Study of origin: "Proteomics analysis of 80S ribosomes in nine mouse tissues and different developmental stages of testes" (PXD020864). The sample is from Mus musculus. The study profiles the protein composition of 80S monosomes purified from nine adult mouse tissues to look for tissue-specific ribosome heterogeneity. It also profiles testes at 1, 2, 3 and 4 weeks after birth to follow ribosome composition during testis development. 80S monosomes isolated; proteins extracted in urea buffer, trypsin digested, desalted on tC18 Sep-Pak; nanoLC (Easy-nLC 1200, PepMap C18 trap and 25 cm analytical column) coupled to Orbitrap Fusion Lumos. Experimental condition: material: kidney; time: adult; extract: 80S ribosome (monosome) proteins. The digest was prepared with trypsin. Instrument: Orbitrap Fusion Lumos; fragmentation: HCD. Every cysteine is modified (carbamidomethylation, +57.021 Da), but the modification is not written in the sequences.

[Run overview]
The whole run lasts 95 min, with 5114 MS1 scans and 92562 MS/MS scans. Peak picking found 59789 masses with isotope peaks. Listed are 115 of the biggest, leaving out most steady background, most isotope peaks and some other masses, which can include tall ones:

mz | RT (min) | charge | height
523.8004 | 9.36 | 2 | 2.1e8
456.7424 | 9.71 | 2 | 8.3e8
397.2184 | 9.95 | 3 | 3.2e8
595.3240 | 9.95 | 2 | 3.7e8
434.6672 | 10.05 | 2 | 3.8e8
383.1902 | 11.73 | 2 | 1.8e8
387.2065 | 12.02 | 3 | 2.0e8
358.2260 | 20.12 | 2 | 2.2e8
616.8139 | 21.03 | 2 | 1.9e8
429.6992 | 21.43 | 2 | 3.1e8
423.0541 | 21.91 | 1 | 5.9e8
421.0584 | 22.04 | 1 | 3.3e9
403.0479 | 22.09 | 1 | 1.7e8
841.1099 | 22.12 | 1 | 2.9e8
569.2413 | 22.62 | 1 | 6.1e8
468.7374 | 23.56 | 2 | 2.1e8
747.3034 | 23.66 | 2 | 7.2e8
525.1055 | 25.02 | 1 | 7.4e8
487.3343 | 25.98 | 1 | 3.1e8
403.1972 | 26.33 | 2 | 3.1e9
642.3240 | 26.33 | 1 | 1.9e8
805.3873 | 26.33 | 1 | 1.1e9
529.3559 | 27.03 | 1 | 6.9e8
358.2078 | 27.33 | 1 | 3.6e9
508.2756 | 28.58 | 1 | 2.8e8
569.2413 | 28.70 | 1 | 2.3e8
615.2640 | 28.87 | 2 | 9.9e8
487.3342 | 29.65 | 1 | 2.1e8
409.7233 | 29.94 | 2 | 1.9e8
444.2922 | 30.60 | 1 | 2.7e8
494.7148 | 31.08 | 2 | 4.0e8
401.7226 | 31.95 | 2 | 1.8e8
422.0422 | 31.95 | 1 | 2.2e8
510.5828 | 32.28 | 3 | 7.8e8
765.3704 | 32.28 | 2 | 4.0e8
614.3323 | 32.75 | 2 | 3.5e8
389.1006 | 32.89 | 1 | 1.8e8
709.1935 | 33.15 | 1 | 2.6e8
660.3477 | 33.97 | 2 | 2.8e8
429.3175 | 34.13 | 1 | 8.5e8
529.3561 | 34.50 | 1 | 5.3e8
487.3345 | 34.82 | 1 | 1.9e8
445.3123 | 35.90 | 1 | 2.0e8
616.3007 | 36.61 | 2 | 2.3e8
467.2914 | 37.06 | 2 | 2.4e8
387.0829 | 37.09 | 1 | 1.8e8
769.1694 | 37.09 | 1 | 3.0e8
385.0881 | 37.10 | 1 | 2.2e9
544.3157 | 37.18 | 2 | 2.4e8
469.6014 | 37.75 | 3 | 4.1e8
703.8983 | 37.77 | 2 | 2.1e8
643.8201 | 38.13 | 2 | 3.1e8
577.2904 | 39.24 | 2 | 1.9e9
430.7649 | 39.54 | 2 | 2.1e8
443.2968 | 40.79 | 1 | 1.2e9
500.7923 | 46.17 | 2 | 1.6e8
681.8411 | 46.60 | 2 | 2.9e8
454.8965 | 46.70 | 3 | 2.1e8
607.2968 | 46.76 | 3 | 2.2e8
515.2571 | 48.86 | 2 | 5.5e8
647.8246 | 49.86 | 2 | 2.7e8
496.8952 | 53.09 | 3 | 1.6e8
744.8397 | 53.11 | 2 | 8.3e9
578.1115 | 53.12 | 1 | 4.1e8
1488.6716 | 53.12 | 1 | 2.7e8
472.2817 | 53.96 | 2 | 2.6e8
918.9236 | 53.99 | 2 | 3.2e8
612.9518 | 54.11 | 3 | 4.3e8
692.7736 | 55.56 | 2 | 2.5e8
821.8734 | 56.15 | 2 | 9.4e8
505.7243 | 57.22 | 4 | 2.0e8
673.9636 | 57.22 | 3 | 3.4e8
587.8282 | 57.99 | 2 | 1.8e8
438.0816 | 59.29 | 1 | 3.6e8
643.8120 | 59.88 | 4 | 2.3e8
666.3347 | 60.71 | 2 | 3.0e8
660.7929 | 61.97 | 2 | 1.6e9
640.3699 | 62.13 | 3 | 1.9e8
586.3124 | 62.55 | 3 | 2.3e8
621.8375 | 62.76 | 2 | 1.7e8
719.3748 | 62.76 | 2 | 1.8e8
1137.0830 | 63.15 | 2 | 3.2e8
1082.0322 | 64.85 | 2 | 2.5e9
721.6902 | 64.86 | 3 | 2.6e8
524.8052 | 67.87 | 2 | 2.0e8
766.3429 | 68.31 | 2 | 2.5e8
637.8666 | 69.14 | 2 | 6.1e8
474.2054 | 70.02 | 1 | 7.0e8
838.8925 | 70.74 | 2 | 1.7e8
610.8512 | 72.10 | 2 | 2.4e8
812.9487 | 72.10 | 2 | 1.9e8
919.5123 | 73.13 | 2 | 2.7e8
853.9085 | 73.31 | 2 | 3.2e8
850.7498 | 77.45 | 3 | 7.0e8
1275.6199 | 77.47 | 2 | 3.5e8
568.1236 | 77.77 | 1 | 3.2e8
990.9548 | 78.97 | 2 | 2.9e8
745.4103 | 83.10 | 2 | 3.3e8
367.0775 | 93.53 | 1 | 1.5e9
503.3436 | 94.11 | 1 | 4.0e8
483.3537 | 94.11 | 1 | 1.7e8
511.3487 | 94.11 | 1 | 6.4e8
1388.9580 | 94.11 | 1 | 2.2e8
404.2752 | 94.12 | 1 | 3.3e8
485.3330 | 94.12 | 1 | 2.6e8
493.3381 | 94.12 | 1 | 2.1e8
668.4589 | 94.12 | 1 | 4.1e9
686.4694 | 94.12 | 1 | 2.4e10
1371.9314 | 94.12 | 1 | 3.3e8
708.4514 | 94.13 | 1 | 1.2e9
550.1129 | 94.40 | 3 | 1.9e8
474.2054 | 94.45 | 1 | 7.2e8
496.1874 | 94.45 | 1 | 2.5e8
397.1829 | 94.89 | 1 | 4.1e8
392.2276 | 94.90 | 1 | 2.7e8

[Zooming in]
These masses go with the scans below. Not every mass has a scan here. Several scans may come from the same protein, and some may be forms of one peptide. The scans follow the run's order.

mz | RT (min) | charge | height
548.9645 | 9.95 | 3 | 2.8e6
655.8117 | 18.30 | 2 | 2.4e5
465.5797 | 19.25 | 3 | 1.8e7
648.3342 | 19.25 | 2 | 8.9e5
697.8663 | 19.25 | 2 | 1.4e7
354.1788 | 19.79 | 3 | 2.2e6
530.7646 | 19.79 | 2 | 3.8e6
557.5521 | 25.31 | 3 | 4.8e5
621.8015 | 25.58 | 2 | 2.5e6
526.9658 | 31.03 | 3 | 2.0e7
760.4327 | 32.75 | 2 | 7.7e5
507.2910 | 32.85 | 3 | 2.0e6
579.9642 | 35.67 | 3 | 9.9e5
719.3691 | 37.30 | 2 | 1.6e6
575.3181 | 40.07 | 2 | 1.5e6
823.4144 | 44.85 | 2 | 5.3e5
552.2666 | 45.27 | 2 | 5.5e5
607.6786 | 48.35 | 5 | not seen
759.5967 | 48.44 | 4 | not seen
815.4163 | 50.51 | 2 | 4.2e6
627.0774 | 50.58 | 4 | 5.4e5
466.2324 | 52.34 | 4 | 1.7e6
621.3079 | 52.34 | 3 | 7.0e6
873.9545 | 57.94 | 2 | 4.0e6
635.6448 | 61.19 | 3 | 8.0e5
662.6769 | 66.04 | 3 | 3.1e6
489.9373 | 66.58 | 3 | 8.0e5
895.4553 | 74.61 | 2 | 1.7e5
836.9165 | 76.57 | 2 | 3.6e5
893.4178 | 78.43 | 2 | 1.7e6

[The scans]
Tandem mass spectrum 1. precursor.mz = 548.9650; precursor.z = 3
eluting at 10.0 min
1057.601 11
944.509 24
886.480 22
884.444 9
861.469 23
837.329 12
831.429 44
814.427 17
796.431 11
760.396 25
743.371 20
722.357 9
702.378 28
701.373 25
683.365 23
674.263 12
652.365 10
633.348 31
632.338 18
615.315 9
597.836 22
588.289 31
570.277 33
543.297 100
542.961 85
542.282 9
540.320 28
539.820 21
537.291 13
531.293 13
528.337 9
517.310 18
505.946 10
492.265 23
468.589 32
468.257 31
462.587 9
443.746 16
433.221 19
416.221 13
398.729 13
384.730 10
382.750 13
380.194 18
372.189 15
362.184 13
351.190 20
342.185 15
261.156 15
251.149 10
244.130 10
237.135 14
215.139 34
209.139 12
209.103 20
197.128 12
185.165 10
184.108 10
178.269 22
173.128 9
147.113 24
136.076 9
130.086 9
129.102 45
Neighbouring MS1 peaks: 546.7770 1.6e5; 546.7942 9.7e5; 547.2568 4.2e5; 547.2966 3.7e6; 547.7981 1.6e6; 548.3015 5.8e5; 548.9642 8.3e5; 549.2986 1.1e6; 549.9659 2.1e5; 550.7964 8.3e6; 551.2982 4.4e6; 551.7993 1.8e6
Fragment annotation: y1-H2O at 129.102; y1-NH3 at 130.086; y1 at 147.113; internal-HA at 209.103; a2 at 215.139; y2-NH3 at 244.130; internal-LH at 251.149; y2 at 261.156; b6-H2O²⁺ at 342.185; b6²⁺ at 351.190; b3-H2O at 362.184; y3-NH3 at 372.189; b3 at 380.194; b7-H2O²⁺ at 398.729; y7²⁺ at 416.221; b4-H2O at 433.221; y12³⁺ at 468.257; y12³⁺ M+1 at 468.589; y4 at 517.310; p-H2O³⁺ at 542.961; p-H2O³⁺ M+1 at 543.297; b5-H2O at 570.277; b5 at 588.289; y10²⁺ at 597.836; y5-NH3 at 615.315; y5 at 632.338; y11²⁺ at 633.348; b6-H2O at 683.365; b6 at 701.373; y6-NH3 at 743.371; y6 at 760.396; y7 at 831.429; y8 at 944.509; y9 at 1057.601
Suggested sequence: ELHAHLLAQDKQNK
Estimated probability: 99%
Source protein: Carnitine O-palmitoyltransferase 2, mitochondrial (Cpt2, P52825)

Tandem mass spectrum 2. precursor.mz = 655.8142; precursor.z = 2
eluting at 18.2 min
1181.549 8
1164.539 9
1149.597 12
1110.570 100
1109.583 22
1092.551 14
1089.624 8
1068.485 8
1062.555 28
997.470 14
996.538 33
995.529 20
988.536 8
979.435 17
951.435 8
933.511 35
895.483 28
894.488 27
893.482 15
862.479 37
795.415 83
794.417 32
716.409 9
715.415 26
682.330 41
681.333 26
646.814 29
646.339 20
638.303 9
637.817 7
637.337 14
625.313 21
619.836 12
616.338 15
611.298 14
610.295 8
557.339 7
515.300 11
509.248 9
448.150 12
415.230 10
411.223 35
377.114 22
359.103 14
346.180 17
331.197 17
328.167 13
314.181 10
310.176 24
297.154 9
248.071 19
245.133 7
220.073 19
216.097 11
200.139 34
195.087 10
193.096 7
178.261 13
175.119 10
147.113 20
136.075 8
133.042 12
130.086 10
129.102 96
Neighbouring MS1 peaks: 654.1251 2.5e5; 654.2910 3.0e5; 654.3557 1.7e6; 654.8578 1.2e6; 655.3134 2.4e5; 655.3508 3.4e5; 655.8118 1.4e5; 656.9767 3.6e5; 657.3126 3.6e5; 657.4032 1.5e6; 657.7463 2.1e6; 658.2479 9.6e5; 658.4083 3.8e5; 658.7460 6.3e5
Fragment annotation: y1-H2O at 129.102; y1-NH3 at 130.086; a1 at 133.042; y1 at 147.113; a2 at 220.073; b2 at 248.071; y3 at 331.197; b3-H2O at 359.103; b3 at 377.114; b4 at 448.150; y5 at 616.338; y6 at 715.415; y7 at 862.479; y8 at 933.511; a8 at 951.435; b8 at 979.435; y9 at 1062.555; y10 at 1149.597
Suggested sequence: CSEAFVREPSK picked at isotope +1
Estimated probability: 99%
Source protein: Carnitine O-palmitoyltransferase 2, mitochondrial (Cpt2, P52825)

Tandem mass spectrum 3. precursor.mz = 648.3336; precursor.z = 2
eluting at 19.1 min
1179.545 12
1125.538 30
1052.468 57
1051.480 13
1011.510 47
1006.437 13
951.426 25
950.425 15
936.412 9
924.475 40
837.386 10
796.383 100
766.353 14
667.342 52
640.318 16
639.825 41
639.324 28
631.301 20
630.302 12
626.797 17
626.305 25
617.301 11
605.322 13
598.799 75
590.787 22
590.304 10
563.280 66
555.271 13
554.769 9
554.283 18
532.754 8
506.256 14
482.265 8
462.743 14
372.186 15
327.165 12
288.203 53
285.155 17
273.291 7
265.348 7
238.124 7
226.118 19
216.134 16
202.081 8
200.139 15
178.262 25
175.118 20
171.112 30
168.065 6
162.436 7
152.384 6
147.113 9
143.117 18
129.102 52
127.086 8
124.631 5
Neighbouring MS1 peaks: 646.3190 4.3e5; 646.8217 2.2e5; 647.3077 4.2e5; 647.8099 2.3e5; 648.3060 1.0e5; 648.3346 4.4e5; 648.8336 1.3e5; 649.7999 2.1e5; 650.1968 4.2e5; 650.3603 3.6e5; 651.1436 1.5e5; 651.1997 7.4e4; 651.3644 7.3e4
Fragment annotation: a2 at 143.117; b2 at 171.112; y1 at 175.118; internal-NS at 202.081; internal-SK at 216.134; b3 at 285.155; y2 at 288.203; b4 at 372.186; y7²⁺ at 462.743; b5-H2O at 482.265; y8²⁺ at 506.256; y9-NH3²⁺ at 554.769; y9²⁺ at 563.280; y10²⁺ at 598.799; p-H2O²⁺ at 639.324; p-NH3²⁺ at 639.825; y5 at 667.342; y6 at 796.383; y7 at 924.475; y8 at 1011.510; y9 at 1125.538; y10-NH3 at 1179.545
Suggested sequence: VANSKESYELR
Estimated probability: 99%
Source protein: Large ribosomal subunit protein eL22 (Rpl22, P67984)

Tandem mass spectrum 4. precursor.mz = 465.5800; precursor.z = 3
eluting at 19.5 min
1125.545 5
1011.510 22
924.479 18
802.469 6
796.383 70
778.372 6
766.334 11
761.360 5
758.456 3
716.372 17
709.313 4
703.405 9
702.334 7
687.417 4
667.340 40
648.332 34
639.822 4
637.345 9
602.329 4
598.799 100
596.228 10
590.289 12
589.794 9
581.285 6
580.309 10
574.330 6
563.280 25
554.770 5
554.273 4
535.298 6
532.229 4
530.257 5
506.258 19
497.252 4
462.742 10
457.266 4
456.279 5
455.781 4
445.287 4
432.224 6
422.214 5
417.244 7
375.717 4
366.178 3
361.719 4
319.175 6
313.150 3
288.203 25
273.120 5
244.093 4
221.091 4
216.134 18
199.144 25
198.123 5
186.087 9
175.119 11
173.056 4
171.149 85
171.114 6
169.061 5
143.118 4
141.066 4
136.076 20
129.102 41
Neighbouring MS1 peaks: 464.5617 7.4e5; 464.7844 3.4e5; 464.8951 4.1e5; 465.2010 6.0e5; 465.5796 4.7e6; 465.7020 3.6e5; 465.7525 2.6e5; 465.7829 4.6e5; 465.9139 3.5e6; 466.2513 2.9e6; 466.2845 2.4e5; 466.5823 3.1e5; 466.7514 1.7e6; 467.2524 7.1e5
Relative to scan 3, this peptide measures about 99.07 Da heavier. The two peak together, so the shorter may have broken off the longer in the ion source. Shared peaks include scan 3's y6, y7, y7²⁺, y8, y8²⁺, y9, y9²⁺ and y10²⁺.
Fragment annotation: imm(Y) at 136.076; internal-VA-CO at 143.118; internal-VA at 171.114; a2 at 171.149; y1 at 175.119; internal-AN at 186.087; internal-SK-H2O at 198.123; b2 at 199.144; internal-SK at 216.134; internal-ANS at 273.120; y2 at 288.203; y3 at 417.244; y7²⁺ at 462.742; y8-H2O²⁺ at 497.252; y8²⁺ at 506.258; b10²⁺ at 554.273; y9-NH3²⁺ at 554.770; y9²⁺ at 563.280; y4 at 580.309; y10-H2O²⁺ at 589.794; y10-NH3²⁺ at 590.289; y10²⁺ at 598.799; y11-NH3²⁺ at 639.822; y11²⁺ at 648.332; y5 at 667.340; y6-H2O at 778.372; y6 at 796.383; y7 at 924.479; y8 at 1011.510; y9 at 1125.545
Suggested sequence: VVANSKESYELR
Estimated probability: 99%
Source protein: Large ribosomal subunit protein eL22 (Rpl22, P67984)

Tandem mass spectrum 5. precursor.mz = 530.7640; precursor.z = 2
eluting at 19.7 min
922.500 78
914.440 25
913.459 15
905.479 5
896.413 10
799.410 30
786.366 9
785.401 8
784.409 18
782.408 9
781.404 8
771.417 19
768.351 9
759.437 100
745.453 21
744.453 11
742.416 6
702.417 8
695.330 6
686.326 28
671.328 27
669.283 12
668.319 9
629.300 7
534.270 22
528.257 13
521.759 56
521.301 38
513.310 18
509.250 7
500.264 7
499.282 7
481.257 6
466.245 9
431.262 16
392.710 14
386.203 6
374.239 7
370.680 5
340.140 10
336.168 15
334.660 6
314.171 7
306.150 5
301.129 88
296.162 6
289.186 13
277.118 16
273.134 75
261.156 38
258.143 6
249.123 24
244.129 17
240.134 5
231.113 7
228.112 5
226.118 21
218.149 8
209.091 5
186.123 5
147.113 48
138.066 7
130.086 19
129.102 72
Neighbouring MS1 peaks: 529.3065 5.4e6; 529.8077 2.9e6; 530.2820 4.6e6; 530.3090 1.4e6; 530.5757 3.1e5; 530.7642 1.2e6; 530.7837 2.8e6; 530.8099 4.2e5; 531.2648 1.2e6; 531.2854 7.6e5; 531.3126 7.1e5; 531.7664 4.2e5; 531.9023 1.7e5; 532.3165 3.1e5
Fragment annotation: y1-H2O at 129.102; y1-NH3 at 130.086; y1 at 147.113; a2 at 249.123; y2-NH3 at 258.143; b2 at 277.118; y5²⁺ at 336.168; y3 at 374.239; y6²⁺ at 392.710; y7²⁺ at 466.245; b4-H2O at 509.250; p-H2O²⁺ at 521.759; y4 at 534.270; b5-H2O at 669.283; y5 at 671.328; b6-H2O at 768.351; y6 at 784.409; b6 at 786.366; b7-H2O at 896.413
Suggested sequence: EFLHCVQK
Estimated probability: 99%
Source protein: Carnitine O-palmitoyltransferase 2, mitochondrial (Cpt2, P52825)
Likely also present: HYGGLTGLNK, 2+, precursor 530.28. Ions: y2 at 261.156; b2 at 301.129; y4 at 431.262; b5 at 528.257; b6 at 629.300; b7 at 686.326; y7 at 702.417; y8 at 759.437; b8 at 799.410; y9 at 922.500

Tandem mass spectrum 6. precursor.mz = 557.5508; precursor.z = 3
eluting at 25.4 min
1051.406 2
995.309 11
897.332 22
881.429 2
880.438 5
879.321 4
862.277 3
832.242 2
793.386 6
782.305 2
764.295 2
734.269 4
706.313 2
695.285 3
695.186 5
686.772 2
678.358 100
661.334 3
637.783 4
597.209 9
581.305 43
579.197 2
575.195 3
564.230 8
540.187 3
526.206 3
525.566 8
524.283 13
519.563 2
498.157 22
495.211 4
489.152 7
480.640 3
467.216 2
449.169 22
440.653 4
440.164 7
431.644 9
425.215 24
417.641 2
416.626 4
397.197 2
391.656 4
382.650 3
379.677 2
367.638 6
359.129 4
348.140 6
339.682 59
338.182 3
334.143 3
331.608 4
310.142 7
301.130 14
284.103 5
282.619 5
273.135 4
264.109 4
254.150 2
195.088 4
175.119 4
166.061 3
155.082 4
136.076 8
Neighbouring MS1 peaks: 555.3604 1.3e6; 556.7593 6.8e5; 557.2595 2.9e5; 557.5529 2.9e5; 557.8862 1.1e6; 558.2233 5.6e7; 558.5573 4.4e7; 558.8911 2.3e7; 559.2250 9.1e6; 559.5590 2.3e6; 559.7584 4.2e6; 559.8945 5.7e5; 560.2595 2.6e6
Fragment annotation: none
Suggested sequence: unassigned

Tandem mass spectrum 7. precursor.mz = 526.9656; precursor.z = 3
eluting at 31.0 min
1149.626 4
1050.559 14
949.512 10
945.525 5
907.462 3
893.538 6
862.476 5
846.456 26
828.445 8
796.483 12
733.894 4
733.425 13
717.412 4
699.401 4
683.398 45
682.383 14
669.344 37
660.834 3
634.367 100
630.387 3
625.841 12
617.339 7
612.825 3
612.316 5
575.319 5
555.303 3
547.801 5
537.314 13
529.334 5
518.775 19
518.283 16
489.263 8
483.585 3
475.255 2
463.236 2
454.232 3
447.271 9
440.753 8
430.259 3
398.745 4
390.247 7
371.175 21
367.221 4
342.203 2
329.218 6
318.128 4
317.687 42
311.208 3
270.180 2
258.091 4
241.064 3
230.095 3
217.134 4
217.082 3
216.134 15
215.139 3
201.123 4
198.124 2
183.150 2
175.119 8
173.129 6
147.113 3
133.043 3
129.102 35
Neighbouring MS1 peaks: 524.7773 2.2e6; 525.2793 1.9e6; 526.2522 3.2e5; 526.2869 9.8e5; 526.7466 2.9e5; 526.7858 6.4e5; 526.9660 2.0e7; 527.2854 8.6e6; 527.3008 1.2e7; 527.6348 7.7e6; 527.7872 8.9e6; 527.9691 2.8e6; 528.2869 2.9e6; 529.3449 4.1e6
Fragment annotation: internal-TV-CO at 173.129; y1 at 175.119; b2-H2O at 198.124; internal-TV at 201.123; internal-IT at 215.139; b2 at 216.134; internal-SE at 217.082; b3-H2O at 311.208; y5²⁺ at 317.687; internal-TSE at 318.128; b3 at 329.218; y6²⁺ at 367.221; y3 at 390.247; y8²⁺ at 475.255; b5 at 529.334; y4 at 537.314; y10²⁺ at 575.319; y5-NH3 at 617.339; y11²⁺ at 625.841; b6 at 630.387; y5 at 634.367; y12²⁺ at 682.383; b7-H2O at 699.401; b7 at 717.412; b8-H2O at 828.445; b8 at 846.456; y7 at 862.476; b9 at 945.525; y8 at 949.512; y9 at 1050.559; y10 at 1149.626
Suggested sequence: SKITVTSEVPFSKR
Estimated probability: 99%
Source protein: Large ribosomal subunit protein eL22 (Rpl22, P67984)

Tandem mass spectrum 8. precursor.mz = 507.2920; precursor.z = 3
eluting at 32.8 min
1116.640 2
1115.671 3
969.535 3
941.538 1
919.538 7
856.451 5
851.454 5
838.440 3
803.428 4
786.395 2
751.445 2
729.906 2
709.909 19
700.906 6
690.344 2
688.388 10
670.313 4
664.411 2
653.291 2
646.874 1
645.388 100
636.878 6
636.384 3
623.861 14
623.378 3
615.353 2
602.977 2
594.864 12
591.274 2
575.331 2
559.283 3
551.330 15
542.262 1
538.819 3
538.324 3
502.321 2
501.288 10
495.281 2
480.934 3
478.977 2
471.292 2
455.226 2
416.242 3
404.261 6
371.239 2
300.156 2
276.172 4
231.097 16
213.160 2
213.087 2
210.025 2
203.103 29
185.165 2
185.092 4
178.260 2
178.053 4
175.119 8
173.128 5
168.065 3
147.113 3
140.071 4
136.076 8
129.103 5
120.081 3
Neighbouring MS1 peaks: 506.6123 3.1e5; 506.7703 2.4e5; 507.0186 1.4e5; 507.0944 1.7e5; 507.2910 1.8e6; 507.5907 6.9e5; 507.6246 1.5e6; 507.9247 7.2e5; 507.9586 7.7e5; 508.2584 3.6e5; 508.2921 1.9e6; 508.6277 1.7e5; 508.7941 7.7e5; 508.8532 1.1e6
Fragment annotation: imm(F) at 120.081; y1 at 175.119; a2 at 203.103; b2-H2O at 213.087; b2 at 231.097; y4²⁺ at 276.172; internal-TIR at 371.239; y3 at 404.261; p-H2O³⁺ at 501.288; y9²⁺ at 538.324; y4 at 551.330; y10²⁺ at 594.864; y11-H2O²⁺ at 636.384; y11-NH3²⁺ at 636.878; y11²⁺ at 645.388; y5 at 664.411; y12-H2O²⁺ at 700.906; y12²⁺ at 709.909; y6 at 751.445; b8-H2O at 838.440; b8 at 856.451; y8 at 919.538; a9 at 941.538; b9 at 969.535
Suggested sequence: TETIRPASIFTKR
Estimated probability: 99%
Source protein: Carnitine O-palmitoyltransferase 2, mitochondrial (Cpt2, P52825)

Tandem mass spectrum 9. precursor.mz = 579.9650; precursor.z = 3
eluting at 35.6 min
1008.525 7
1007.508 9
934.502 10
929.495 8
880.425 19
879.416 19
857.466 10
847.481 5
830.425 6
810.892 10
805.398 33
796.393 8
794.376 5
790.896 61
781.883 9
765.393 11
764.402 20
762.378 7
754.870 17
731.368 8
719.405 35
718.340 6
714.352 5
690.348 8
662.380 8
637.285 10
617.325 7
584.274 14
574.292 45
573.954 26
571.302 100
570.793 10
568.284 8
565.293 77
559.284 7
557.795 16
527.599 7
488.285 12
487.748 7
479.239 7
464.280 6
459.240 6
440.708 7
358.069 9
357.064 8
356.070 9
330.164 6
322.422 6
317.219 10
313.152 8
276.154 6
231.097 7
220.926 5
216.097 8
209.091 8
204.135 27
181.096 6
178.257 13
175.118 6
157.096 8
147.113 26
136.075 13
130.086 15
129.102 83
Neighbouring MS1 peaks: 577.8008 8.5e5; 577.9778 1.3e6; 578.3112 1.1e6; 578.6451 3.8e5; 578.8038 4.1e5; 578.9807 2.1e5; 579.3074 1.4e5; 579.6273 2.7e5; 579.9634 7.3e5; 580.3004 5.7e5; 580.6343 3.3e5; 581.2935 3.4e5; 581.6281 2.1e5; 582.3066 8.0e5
Fragment annotation: y1-H2O at 129.102; y1-NH3 at 130.086; y1 at 147.113; y2 at 204.135; y3 at 317.219; internal-TEV at 330.164; b8-NH3²⁺ at 479.239; b8²⁺ at 487.748; y5 at 488.285; p-H2O³⁺ at 573.954; p-NH3³⁺ at 574.292; y10²⁺ at 584.274; y6 at 617.325; y12²⁺ at 690.348; b6-NH3 at 714.352; b6 at 731.368; y13²⁺ at 754.870; y7 at 764.402; b14²⁺ at 796.393; y14²⁺ at 805.398; y8 at 879.416; y8 M+1 at 880.425; y9 at 1007.508
Suggested sequence: KTEVLCKDFENGIGK
Estimated probability: 99%
Source protein: Carnitine O-palmitoyltransferase 2, mitochondrial (Cpt2, P52825)

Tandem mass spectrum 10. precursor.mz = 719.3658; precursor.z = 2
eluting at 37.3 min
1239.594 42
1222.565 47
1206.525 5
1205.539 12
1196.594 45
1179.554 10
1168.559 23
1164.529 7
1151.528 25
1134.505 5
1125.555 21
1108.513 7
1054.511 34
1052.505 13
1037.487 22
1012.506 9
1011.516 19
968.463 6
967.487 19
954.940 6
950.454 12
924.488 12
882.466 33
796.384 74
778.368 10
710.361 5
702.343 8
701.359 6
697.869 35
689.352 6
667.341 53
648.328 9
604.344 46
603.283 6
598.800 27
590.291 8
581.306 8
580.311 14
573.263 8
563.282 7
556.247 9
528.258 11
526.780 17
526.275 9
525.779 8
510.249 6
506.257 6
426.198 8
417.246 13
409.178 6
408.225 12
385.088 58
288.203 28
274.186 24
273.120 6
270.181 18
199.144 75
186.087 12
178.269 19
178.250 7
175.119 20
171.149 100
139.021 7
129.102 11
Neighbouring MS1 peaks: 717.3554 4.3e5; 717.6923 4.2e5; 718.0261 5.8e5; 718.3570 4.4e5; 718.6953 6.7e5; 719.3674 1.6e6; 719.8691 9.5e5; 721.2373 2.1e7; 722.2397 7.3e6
Against scan 4, this peptide measures about 43.00 Da heavier. Shared peaks include scan 4's b2, y1, y2, y3, y4, y5 and y6. Moved by the same mass: that scan's y7 to 967.487, y8 to 1054.511, y9 to 1168.559.
Fragment annotation: a2 at 171.149; y1 at 175.119; internal-AN at 186.087; b2 at 199.144; b3 at 270.181; internal-ANS at 273.120; y2 at 288.203; y3 at 417.246; y4-NH3 at 563.282; y4 at 580.311; y5 at 667.341; p-H2O²⁺ at 710.361; y6-H2O at 778.368; y6 at 796.384; y7-NH3 at 950.454; y7 at 967.487; y8-NH3 at 1037.487; y8 at 1054.511; y9-NH3 at 1151.528; y9 at 1168.559; y10-NH3 at 1222.565; y10 at 1239.594
Suggested sequence: VVANSK(carb)ESYELR
Estimated probability: 85%
Source protein: Large ribosomal subunit protein eL22 (Rpl22, P67984)

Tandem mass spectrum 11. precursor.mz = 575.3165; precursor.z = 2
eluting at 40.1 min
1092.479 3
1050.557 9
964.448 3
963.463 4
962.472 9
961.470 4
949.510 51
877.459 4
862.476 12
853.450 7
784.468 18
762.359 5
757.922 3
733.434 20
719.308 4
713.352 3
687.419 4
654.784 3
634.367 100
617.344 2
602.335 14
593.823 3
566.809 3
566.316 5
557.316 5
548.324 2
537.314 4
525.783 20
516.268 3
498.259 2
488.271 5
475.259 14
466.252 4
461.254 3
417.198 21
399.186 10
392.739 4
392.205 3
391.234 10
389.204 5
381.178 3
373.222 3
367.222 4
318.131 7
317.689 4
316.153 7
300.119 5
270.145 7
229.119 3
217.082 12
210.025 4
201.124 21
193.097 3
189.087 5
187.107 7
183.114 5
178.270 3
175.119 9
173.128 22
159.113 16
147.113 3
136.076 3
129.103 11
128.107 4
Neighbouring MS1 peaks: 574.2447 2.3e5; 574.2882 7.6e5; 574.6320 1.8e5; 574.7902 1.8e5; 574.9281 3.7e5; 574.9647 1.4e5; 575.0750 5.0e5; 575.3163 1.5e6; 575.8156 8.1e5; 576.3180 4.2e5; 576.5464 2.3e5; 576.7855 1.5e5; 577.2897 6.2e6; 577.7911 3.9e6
Compared with scan 7, the neutral mass is about 429.26 Da lighter. Shared peaks include that scan's y4, y5, y5²⁺, y6²⁺, y7, y8, y8²⁺ and y9. Shifted by that mass: that scan's b6 to 201.124 (b2 here), b8 to 417.198 (b4 here), b9 to 516.268 (b5 here).
Fragment annotation: a2 at 173.128; y1 at 175.119; b2-H2O at 183.114; internal-TS at 189.087; b2 at 201.124; internal-SE at 217.082; internal-EV at 229.119; b3-H2O at 270.145; internal-TSE-H2O at 300.119; internal-SEV at 316.153; y5²⁺ at 317.689; internal-TSE at 318.131; y6²⁺ at 367.222; y3-NH3 at 373.222; a4 at 389.204; b4-H2O at 399.186; b4 at 417.198; y8-H2O²⁺ at 466.252; y8²⁺ at 475.259; a5 at 488.271; b5-H2O at 498.259; b5 at 516.268; y9²⁺ at 525.783; y4 at 537.314; p-H2O²⁺ at 566.316; p-NH3²⁺ at 566.809; y5-NH3 at 617.344; y5 at 634.367; y6 at 733.434; y7 at 862.476; y8 at 949.510; y9 at 1050.557
Suggested sequence: VTSEVPFSKR
Estimated probability: 99%
Source protein: Large ribosomal subunit protein eL22 (Rpl22, P67984)

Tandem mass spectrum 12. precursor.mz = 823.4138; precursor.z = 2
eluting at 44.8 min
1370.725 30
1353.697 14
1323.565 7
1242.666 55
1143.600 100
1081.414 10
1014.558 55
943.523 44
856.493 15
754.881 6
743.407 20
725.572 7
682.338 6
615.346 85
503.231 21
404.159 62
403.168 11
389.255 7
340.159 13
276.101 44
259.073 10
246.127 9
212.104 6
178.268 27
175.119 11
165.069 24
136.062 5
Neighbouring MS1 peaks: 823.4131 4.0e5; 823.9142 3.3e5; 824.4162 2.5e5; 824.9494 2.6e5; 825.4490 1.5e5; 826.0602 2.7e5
Fragment annotation: y1 at 175.119; b2-CH4SO at 212.104; b2-NH3 at 259.073; b2 at 276.101; b3-CH4SO at 340.159; y3 at 389.255; b3 at 404.159; b4 at 503.231; y5 at 615.346; y6 at 743.407; y7 at 856.493; y8 at 943.523; y9 at 1014.558; y10 at 1143.600; y11 at 1242.666; y12-NH3 at 1353.697; y12 at 1370.725
Suggested sequence: M(ox)QQVEASLQPETLR
Estimated probability: 99%
Source protein: Serine (or cysteine) peptidase inhibitor, clade A, member 3K (Serpina3k, A0A0R4J0I1) (or a close relative)

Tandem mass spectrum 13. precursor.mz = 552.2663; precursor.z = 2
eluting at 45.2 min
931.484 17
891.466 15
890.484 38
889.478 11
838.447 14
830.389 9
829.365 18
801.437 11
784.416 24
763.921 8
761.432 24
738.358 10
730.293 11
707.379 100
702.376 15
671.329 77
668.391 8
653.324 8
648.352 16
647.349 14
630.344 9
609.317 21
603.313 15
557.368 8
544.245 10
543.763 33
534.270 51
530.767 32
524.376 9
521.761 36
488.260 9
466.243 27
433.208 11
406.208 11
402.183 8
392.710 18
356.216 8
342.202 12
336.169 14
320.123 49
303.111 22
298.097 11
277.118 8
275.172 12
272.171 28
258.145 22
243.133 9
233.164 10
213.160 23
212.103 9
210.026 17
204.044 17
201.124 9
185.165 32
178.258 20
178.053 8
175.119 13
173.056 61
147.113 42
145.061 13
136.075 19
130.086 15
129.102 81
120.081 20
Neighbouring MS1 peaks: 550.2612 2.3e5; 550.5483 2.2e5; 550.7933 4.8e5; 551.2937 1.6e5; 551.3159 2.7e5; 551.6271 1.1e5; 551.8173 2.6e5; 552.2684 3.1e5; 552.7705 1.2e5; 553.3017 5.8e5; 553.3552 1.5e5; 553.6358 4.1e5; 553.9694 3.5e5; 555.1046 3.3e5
Compared with scan 5, the neutral mass is about 43.00 Da heavier. The peaks in common include scan 5's y1, y4, y5, y5²⁺, y6, y6²⁺ and y7²⁺. Moved by the same mass: that scan's b2 to 320.123, b6 to 829.365.
Fragment annotation: imm(F) at 120.081; y1-H2O at 129.102; y1-NH3 at 130.086; a1 at 145.061; y1 at 147.113; b1 at 173.056; y2-NH3 at 258.145; y2 at 275.172; b2 at 320.123; y5²⁺ at 336.169; y6²⁺ at 392.710; b3 at 433.208; y7²⁺ at 466.243; y4 at 534.270; y5 at 671.329; b5 at 730.293; y6 at 784.416; b6 at 829.365; y7 at 931.484
Suggested sequence: (carb)-EFLHCVQK
Estimated probability: 90%
Source protein: Carnitine O-palmitoyltransferase 2, mitochondrial (Cpt2, P52825)

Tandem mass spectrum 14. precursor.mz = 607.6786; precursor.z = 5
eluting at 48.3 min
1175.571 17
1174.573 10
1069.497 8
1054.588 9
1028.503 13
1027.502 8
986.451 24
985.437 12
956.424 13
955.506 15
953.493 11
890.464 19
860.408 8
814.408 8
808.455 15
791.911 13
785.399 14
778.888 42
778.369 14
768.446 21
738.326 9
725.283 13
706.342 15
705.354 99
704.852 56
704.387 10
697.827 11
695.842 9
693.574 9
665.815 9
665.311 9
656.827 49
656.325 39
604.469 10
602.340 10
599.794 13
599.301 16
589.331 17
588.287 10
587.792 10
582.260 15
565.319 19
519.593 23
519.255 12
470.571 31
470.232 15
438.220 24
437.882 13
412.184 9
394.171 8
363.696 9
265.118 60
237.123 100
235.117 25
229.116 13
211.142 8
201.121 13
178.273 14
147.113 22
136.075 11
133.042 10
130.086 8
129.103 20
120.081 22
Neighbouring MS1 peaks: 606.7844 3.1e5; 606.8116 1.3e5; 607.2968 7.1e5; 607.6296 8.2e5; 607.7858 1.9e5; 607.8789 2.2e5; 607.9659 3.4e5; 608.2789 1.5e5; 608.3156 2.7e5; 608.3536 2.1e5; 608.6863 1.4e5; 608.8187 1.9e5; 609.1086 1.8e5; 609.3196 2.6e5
Fragment annotation: imm(F) at 120.081; y1-H2O at 129.103; y1-NH3 at 130.086; a1 at 133.042; y1 at 147.113; y3 at 394.171; y10³⁺ at 412.184; b10²⁺ at 582.260; y6 at 725.283
Suggested sequence: CSEAFVREPSKHSVGELQHMMAECSK
Estimated probability: 60%
Source protein: Carnitine O-palmitoyltransferase 2, mitochondrial (Cpt2, P52825), if the peptide is right

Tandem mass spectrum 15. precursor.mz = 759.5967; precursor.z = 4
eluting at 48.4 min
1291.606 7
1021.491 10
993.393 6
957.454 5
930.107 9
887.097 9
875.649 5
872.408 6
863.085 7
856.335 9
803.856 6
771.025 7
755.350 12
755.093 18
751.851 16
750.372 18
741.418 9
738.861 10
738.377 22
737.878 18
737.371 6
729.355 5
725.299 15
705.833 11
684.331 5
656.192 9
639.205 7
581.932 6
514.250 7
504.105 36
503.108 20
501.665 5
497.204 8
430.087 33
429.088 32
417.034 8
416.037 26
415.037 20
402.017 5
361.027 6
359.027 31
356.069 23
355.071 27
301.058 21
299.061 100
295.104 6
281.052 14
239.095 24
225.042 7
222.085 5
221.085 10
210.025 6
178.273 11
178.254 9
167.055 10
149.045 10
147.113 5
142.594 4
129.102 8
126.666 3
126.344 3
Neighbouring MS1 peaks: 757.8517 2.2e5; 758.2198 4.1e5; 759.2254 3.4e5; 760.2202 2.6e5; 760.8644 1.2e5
Fragment annotation: y1-H2O at 129.102; y1 at 147.113; y8²⁺ at 497.204; y15³⁺ at 581.932; b12-H2O²⁺ at 705.833; y6 at 725.299; p-NH3⁴⁺ at 755.093; p-NH3⁴⁺ M+1 at 755.350; y14²⁺ at 803.856; y7 at 856.335; y22³⁺ at 863.085; b17²⁺ at 957.454; y8 at 993.393; b18²⁺ at 1021.491; b11 at 1291.606
Suggested sequence: CSEAFVREPSKHSVGELQHMMAECSK picked at isotope +1
Estimated probability: 90%
Source protein: Carnitine O-palmitoyltransferase 2, mitochondrial (Cpt2, P52825)

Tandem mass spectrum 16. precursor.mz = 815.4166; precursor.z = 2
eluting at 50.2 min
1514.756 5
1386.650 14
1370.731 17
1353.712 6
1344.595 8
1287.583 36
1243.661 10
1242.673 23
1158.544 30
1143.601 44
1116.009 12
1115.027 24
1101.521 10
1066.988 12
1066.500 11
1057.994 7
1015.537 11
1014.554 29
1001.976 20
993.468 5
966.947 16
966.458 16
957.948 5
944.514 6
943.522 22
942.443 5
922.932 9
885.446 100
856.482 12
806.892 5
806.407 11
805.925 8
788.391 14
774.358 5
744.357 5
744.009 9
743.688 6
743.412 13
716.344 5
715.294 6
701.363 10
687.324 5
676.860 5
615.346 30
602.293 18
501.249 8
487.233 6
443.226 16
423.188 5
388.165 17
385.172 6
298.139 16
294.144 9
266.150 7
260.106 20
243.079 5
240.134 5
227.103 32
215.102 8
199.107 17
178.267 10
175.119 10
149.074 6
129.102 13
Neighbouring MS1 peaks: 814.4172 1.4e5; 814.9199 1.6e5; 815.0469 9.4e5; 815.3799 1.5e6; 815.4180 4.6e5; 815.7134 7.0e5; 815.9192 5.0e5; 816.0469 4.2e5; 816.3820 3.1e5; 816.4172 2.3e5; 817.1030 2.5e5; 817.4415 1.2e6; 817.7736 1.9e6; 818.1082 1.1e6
Against scan 12, this peptide measures about 15.99 Da lighter. Recurring here: that scan's y5, y6, y7, y8, y9, y10, y11 and y12. Shifted by that mass: that scan's b2 to 260.106, b3 to 388.165, b4 to 487.233.
Fragment annotation: y1 at 175.119; b2-NH3 at 243.079; b2 at 260.106; b3 at 388.165; b4 at 487.233; y5 at 615.346; y12-H2O²⁺ at 676.860; y6 at 743.412; p-H2O²⁺ at 806.407; y7 at 856.482; y8 at 943.522; y9 at 1014.554; y10 at 1143.601; y11 at 1242.673; y12-NH3 at 1353.712; y12 at 1370.731
Suggested sequence: MQQVEASLQPETLR
Estimated probability: 99%
Source protein: Serine (or cysteine) peptidase inhibitor, clade A, member 3K (Serpina3k, A0A0R4J0I1) (or a close relative)

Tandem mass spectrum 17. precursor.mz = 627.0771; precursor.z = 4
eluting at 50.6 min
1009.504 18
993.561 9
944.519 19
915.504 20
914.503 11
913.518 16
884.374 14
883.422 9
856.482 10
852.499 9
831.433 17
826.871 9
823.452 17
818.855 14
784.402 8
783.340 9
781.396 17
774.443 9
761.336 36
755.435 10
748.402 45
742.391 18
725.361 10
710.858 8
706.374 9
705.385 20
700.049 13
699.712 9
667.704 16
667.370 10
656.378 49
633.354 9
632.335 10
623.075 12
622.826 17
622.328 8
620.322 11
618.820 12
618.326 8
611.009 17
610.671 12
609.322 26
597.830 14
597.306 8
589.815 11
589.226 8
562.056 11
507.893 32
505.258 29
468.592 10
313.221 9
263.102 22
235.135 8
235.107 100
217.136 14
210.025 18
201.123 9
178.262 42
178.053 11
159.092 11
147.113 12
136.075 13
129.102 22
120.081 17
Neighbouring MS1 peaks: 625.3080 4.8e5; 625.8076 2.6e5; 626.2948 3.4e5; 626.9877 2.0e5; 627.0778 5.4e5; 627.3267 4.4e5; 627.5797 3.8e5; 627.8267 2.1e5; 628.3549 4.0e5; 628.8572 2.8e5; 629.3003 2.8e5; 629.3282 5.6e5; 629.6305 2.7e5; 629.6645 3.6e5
Against scan 1, this peptide measures about 860.41 Da heavier. Shared peaks include that scan's y1, y5, y7, y8, y10²⁺ and y11²⁺. Shifted by that mass, divided by the ion's charge: that scan's b6²⁺ to 781.396 (b14²⁺ here).
Fragment annotation: imm(F) at 120.081; y1-H2O at 129.102; y1 at 147.113; a2 at 235.107; b2 at 263.102; y10²⁺ at 597.830; y16³⁺ at 610.671; y16³⁺ M+1 at 611.009; p-NH3⁴⁺ at 622.826; p-NH3⁴⁺ M+1 at 623.075; y5 at 632.335; y11²⁺ at 633.354; y18³⁺ at 667.370; y18³⁺ M+1 at 667.704; y19³⁺ at 705.385; b19³⁺ at 706.374; y6-H2O at 742.391; y20³⁺ at 748.402; b14²⁺ at 781.396; y7 at 831.433; y16²⁺ at 915.504; y8 at 944.519
Suggested sequence: DFENGIGKELHAHLLAQDKQNK
Estimated probability: 98%
Source protein: Carnitine O-palmitoyltransferase 2, mitochondrial (Cpt2, P52825)

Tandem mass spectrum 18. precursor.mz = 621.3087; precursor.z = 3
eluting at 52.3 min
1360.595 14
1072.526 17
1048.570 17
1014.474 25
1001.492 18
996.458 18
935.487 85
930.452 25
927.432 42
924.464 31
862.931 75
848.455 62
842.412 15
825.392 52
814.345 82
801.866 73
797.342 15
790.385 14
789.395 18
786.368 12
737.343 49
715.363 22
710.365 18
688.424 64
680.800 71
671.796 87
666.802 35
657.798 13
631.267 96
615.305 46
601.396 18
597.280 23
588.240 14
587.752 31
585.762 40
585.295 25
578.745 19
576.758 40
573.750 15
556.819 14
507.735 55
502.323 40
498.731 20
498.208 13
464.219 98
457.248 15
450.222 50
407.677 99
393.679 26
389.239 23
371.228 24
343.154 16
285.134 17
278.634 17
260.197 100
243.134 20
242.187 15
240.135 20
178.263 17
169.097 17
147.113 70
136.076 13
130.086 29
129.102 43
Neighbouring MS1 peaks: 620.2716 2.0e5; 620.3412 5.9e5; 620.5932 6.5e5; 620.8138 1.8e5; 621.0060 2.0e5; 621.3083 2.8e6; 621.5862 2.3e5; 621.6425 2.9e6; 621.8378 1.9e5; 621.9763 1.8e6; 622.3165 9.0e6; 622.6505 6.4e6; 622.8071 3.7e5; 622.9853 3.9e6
Fragment annotation: y1-H2O at 129.102; y1-NH3 at 130.086; y1 at 147.113; y2-H2O at 242.187; internal-EL at 243.134; y2 at 260.197; b4²⁺ at 278.634; b2 at 285.134; b5²⁺ at 343.154; y3-H2O at 371.228; y3 at 389.239; b6²⁺ at 407.677; b7²⁺ at 464.219; b8-H2O²⁺ at 498.731; y4 at 502.323; b8²⁺ at 507.735; b9-H2O²⁺ at 578.745; b9²⁺ at 587.752; y5 at 601.396; p-H2O³⁺ at 615.305; b10²⁺ at 631.267; b11-H2O²⁺ at 671.796; b11²⁺ at 680.800; y6 at 688.424; b12²⁺ at 737.343; y13²⁺ at 789.395; b13²⁺ at 801.866; b6 at 814.345; y7 at 848.455; y14²⁺ at 862.931; b7 at 927.432; y8 at 935.487; b8-H2O at 996.458; y9 at 1048.570; b11 at 1360.595
Suggested sequence: HFRDEELSCSVLELK
Estimated probability: 99%
Source protein: Serine (or cysteine) peptidase inhibitor, clade A, member 3K (Serpina3k, A0A0R4J0I1) (or a close relative)

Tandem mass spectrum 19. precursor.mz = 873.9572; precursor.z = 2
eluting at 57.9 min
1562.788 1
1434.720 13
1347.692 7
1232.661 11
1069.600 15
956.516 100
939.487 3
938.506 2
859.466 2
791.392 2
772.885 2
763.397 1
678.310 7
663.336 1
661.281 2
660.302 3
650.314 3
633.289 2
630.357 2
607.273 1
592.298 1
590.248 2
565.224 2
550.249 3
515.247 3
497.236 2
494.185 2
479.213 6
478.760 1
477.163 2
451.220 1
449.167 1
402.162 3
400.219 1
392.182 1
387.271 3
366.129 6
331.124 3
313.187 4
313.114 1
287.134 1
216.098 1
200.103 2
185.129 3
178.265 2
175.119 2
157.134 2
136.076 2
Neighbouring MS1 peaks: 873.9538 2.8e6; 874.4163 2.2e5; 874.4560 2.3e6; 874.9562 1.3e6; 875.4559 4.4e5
Fragment annotation: imm(Y) at 136.076; a2 at 157.134; y1 at 175.119; b2 at 185.129; internal-AQ at 200.103; internal-QS at 216.098; internal-AQS at 287.134; internal-QSD-H2O at 313.114; b3 at 313.187; internal-QSD at 331.124; internal-SDY at 366.129; y3 at 387.271; internal-DYI at 392.182; b4 at 400.219; internal-AQSD at 402.162; y8²⁺ at 478.760; internal-SDYI at 479.213; internal-QSDY at 494.185; b5-H2O at 497.236; b5 at 515.247; y5 at 630.357; a6 at 650.314; b6-H2O at 660.302; b6-NH3 at 661.281; b6 at 678.310; a7 at 763.397; y13-H2O²⁺ at 772.885; b7 at 791.392; y7 at 859.466; y8-H2O at 938.506; y8-NH3 at 939.487; y8 at 956.516; y9 at 1069.600; y10 at 1232.661; y11 at 1347.692; y12 at 1434.720; y13 at 1562.788
Suggested sequence: IAQSDYIPTQQDVLR
Estimated probability: 99%
Source protein: Guanine nucleotide-binding protein G(i) subunit alpha-2 (Gnai2, P08752)

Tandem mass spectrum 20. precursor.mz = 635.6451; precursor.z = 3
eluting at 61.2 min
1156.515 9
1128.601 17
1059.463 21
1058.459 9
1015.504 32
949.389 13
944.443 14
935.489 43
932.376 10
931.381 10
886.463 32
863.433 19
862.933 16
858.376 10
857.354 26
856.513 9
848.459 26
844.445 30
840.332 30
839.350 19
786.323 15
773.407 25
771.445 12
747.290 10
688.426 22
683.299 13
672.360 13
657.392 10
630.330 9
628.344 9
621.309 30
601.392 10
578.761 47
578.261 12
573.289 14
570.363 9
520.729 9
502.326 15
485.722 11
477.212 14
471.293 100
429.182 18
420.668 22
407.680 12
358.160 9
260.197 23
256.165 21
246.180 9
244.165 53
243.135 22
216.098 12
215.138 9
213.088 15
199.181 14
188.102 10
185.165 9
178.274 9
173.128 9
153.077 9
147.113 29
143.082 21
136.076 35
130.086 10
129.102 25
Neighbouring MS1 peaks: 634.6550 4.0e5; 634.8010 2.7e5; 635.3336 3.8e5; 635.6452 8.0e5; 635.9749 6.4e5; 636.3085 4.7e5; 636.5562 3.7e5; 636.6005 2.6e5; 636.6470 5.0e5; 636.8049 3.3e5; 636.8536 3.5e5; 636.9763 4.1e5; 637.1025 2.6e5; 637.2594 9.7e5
Against scan 18, the neutral mass is about 43.01 Da heavier. Shared peaks include scan 18's y1, y2, y4, y5, y6, y7, y8 and y14²⁺. Moved by the same mass, divided by the ion's charge: that scan's b6 to 857.354, b6²⁺ to 429.182, b7²⁺ to 485.722.
Fragment annotation: y1-H2O at 129.102; y1-NH3 at 130.086; y1 at 147.113; a1 at 153.077; y2 at 260.197; b6-NH3²⁺ at 420.668; b6²⁺ at 429.182; b7-NH3²⁺ at 477.212; b7²⁺ at 485.722; y4 at 502.326; b8-NH3²⁺ at 520.729; y5 at 601.392; y6 at 688.426; b6-H2O at 839.350; b6-NH3 at 840.332; y7 at 848.459; b6 at 857.354; y14²⁺ at 862.933; y14²⁺ M+1 at 863.433; y8 at 935.489
Suggested sequence: (carb)-HFRDEELSCSVLELK
Estimated probability: 75%
Source protein: Serine (or cysteine) peptidase inhibitor, clade A, member 3K (Serpina3k, A0A0R4J0I1) (or a close relative), if the peptide is right

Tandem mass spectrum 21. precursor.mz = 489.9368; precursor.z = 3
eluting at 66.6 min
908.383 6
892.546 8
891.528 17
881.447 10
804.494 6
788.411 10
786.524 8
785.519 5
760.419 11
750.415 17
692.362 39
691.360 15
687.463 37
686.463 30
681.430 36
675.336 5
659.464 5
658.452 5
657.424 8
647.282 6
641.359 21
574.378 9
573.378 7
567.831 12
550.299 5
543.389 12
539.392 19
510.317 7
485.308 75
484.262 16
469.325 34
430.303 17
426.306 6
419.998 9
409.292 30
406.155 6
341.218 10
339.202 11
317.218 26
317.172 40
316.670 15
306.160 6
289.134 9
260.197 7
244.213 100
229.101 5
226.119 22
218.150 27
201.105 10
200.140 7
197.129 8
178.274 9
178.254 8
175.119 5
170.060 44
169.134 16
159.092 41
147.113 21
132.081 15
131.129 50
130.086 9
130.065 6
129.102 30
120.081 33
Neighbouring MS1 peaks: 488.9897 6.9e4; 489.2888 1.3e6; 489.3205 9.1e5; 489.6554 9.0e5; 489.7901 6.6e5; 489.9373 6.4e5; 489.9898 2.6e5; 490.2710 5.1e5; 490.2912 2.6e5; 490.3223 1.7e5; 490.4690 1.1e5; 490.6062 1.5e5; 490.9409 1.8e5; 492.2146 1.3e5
Fragment annotation: imm(F) at 120.081; y1-H2O at 129.102; y1-NH3 at 130.086; y1 at 147.113; imm(W) at 159.092; y2 at 218.150; a2 at 306.160; y3 at 317.218; internal-NLI at 341.218; y4 at 430.303; p-NH3³⁺ at 484.262; y9²⁺ at 510.317; y5 at 543.389; y10²⁺ at 567.831; y11²⁺ at 641.359; b5-NH3 at 647.282; y6 at 657.424; y7 at 804.494; y8 at 891.528; b7-NH3 at 908.383
Suggested sequence: WFDKSFNLIVAK
Estimated probability: 99%
Source protein: Carnitine O-palmitoyltransferase 2, mitochondrial (Cpt2, P52825)
Likely also present: KAIIIFVPVPQLK, 3+, precursor 489.32. Ions: b2 at 200.140; y2 at 260.197; b4 at 426.306; y4 at 485.308; b5 at 539.392; y6 at 681.430; b6 at 686.463

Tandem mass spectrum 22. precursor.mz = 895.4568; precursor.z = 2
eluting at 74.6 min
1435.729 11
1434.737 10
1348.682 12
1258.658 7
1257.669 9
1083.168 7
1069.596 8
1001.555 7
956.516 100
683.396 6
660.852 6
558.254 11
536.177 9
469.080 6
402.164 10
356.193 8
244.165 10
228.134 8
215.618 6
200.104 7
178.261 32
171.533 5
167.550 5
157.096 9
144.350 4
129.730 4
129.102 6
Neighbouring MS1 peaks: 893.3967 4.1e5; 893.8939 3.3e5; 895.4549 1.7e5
Fragment annotation: a1 at 129.102; b1 at 157.096; internal-AQ at 200.104; b2 at 228.134; b3 at 356.193; internal-AQSD at 402.164; b5 at 558.254; y8 at 956.516; y9 at 1069.596; y12 at 1434.737; y12 M+1 at 1435.729
Suggested sequence: (carb)-IAQSDYIPTQQDVLR
Estimated probability: 40%
Source protein: Guanine nucleotide-binding protein G(i) subunit alpha-2 (Gnai2, P08752), if the peptide is right

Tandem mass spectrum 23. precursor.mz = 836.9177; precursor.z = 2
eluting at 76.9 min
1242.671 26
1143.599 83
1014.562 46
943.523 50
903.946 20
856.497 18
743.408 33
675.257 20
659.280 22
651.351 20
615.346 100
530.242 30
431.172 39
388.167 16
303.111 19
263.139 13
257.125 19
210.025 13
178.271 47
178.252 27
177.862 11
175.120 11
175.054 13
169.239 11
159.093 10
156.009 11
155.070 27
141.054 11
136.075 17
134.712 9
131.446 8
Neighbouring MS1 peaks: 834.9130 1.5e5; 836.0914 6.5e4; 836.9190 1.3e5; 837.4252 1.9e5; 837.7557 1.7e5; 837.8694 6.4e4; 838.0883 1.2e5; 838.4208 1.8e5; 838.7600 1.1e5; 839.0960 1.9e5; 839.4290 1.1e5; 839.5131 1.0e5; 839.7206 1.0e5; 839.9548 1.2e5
Against scan 16, this peptide measures about 43.00 Da heavier. Shared peaks include scan 16's y1, y5, y6, y7, y8, y9, y10 and y11. Moved by the same mass: that scan's b2 to 303.111, b3 to 431.172, b4 to 530.242.
Fragment annotation: b1 at 175.054; y1 at 175.120; internal-QQ at 257.125; b2 at 303.111; b3 at 431.172; b4 at 530.242; y5 at 615.346; b5 at 659.280; y6 at 743.408; y7 at 856.497; y8 at 943.523; y9 at 1014.562; y10 at 1143.599; y11 at 1242.671
Suggested sequence: (carb)-MQQVEASLQPETLR
Estimated probability: 90%
Source protein: Serine (or cysteine) peptidase inhibitor, clade A, member 3K (Serpina3k, A0A0R4J0I1) (or a close relative)

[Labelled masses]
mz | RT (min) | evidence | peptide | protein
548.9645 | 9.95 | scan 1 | ELHAHLLAQDKQNK | Cpt2
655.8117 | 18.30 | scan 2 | CSEAFVREPSK picked at isotope +1 | Cpt2
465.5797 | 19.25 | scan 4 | VVANSKESYELR | Rpl22
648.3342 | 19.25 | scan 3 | VANSKESYELR | Rpl22
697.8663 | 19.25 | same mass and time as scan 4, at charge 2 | VVANSKESYELR | Rpl22
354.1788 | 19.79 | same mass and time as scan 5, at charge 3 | EFLHCVQK | Cpt2
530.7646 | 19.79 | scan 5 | EFLHCVQK | Cpt2
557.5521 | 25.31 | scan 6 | no label | -
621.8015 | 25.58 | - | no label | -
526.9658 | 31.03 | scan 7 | SKITVTSEVPFSKR | Rpl22
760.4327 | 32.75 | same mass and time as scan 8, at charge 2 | TETIRPASIFTKR | Cpt2
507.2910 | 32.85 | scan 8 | TETIRPASIFTKR | Cpt2
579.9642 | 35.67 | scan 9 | KTEVLCKDFENGIGK | Cpt2
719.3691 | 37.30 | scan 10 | VVANSK(carb)ESYELR | Rpl22
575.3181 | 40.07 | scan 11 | VTSEVPFSKR | Rpl22
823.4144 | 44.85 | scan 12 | M(ox)QQVEASLQPETLR | Serpina3k (or a close relative)
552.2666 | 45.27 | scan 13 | (carb)-EFLHCVQK | Cpt2
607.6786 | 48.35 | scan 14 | CSEAFVREPSKHSVGELQHMMAECSK (uncertain) | Cpt2, if the peptide is right
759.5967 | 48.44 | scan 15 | CSEAFVREPSKHSVGELQHMMAECSK picked at isotope +1 | Cpt2
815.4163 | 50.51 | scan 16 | MQQVEASLQPETLR | Serpina3k (or a close relative)
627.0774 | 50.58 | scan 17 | DFENGIGKELHAHLLAQDKQNK | Cpt2
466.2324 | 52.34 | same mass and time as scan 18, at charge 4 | HFRDEELSCSVLELK | Serpina3k (or a close relative)
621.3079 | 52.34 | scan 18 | HFRDEELSCSVLELK | Serpina3k (or a close relative)
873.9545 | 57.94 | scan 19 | IAQSDYIPTQQDVLR | Gnai2
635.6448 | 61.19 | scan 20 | (carb)-HFRDEELSCSVLELK (uncertain) | Serpina3k (or a close relative), if the peptide is right
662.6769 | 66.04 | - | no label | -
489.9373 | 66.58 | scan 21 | WFDKSFNLIVAK | Cpt2
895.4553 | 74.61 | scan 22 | (carb)-IAQSDYIPTQQDVLR (only a guess) | Gnai2, if the peptide is right
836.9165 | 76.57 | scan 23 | (carb)-MQQVEASLQPETLR | Serpina3k (or a close relative)
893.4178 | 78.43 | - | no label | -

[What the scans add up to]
- Scans 1, 2, 5, 8, 9, 13, 15, 17 and 21: 8 peptides of Carnitine O-palmitoyltransferase 2, mitochondrial (Cpt2, P52825). These scans cover residues 79-107, 351-362, 499-537 and 635-642 of its 658 residues. Scan 14 may belong here too.
- Scans 3, 4, 7, 10 and 11: 4 peptides of Large ribosomal subunit protein eL22 (Rpl22, P67984). These scans cover residues 68-81 and 102-113 of its 128 residues.
- Scans 12, 16, 18 and 23: 2 peptides of Serine (or cysteine) peptidase inhibitor, clade A, member 3K (Serpina3k, A0A0R4J0I1). These scans cover residues 252-266 and 283-296 of its 418 residues. Each could also come from a close relative. Scan 20 may belong here too.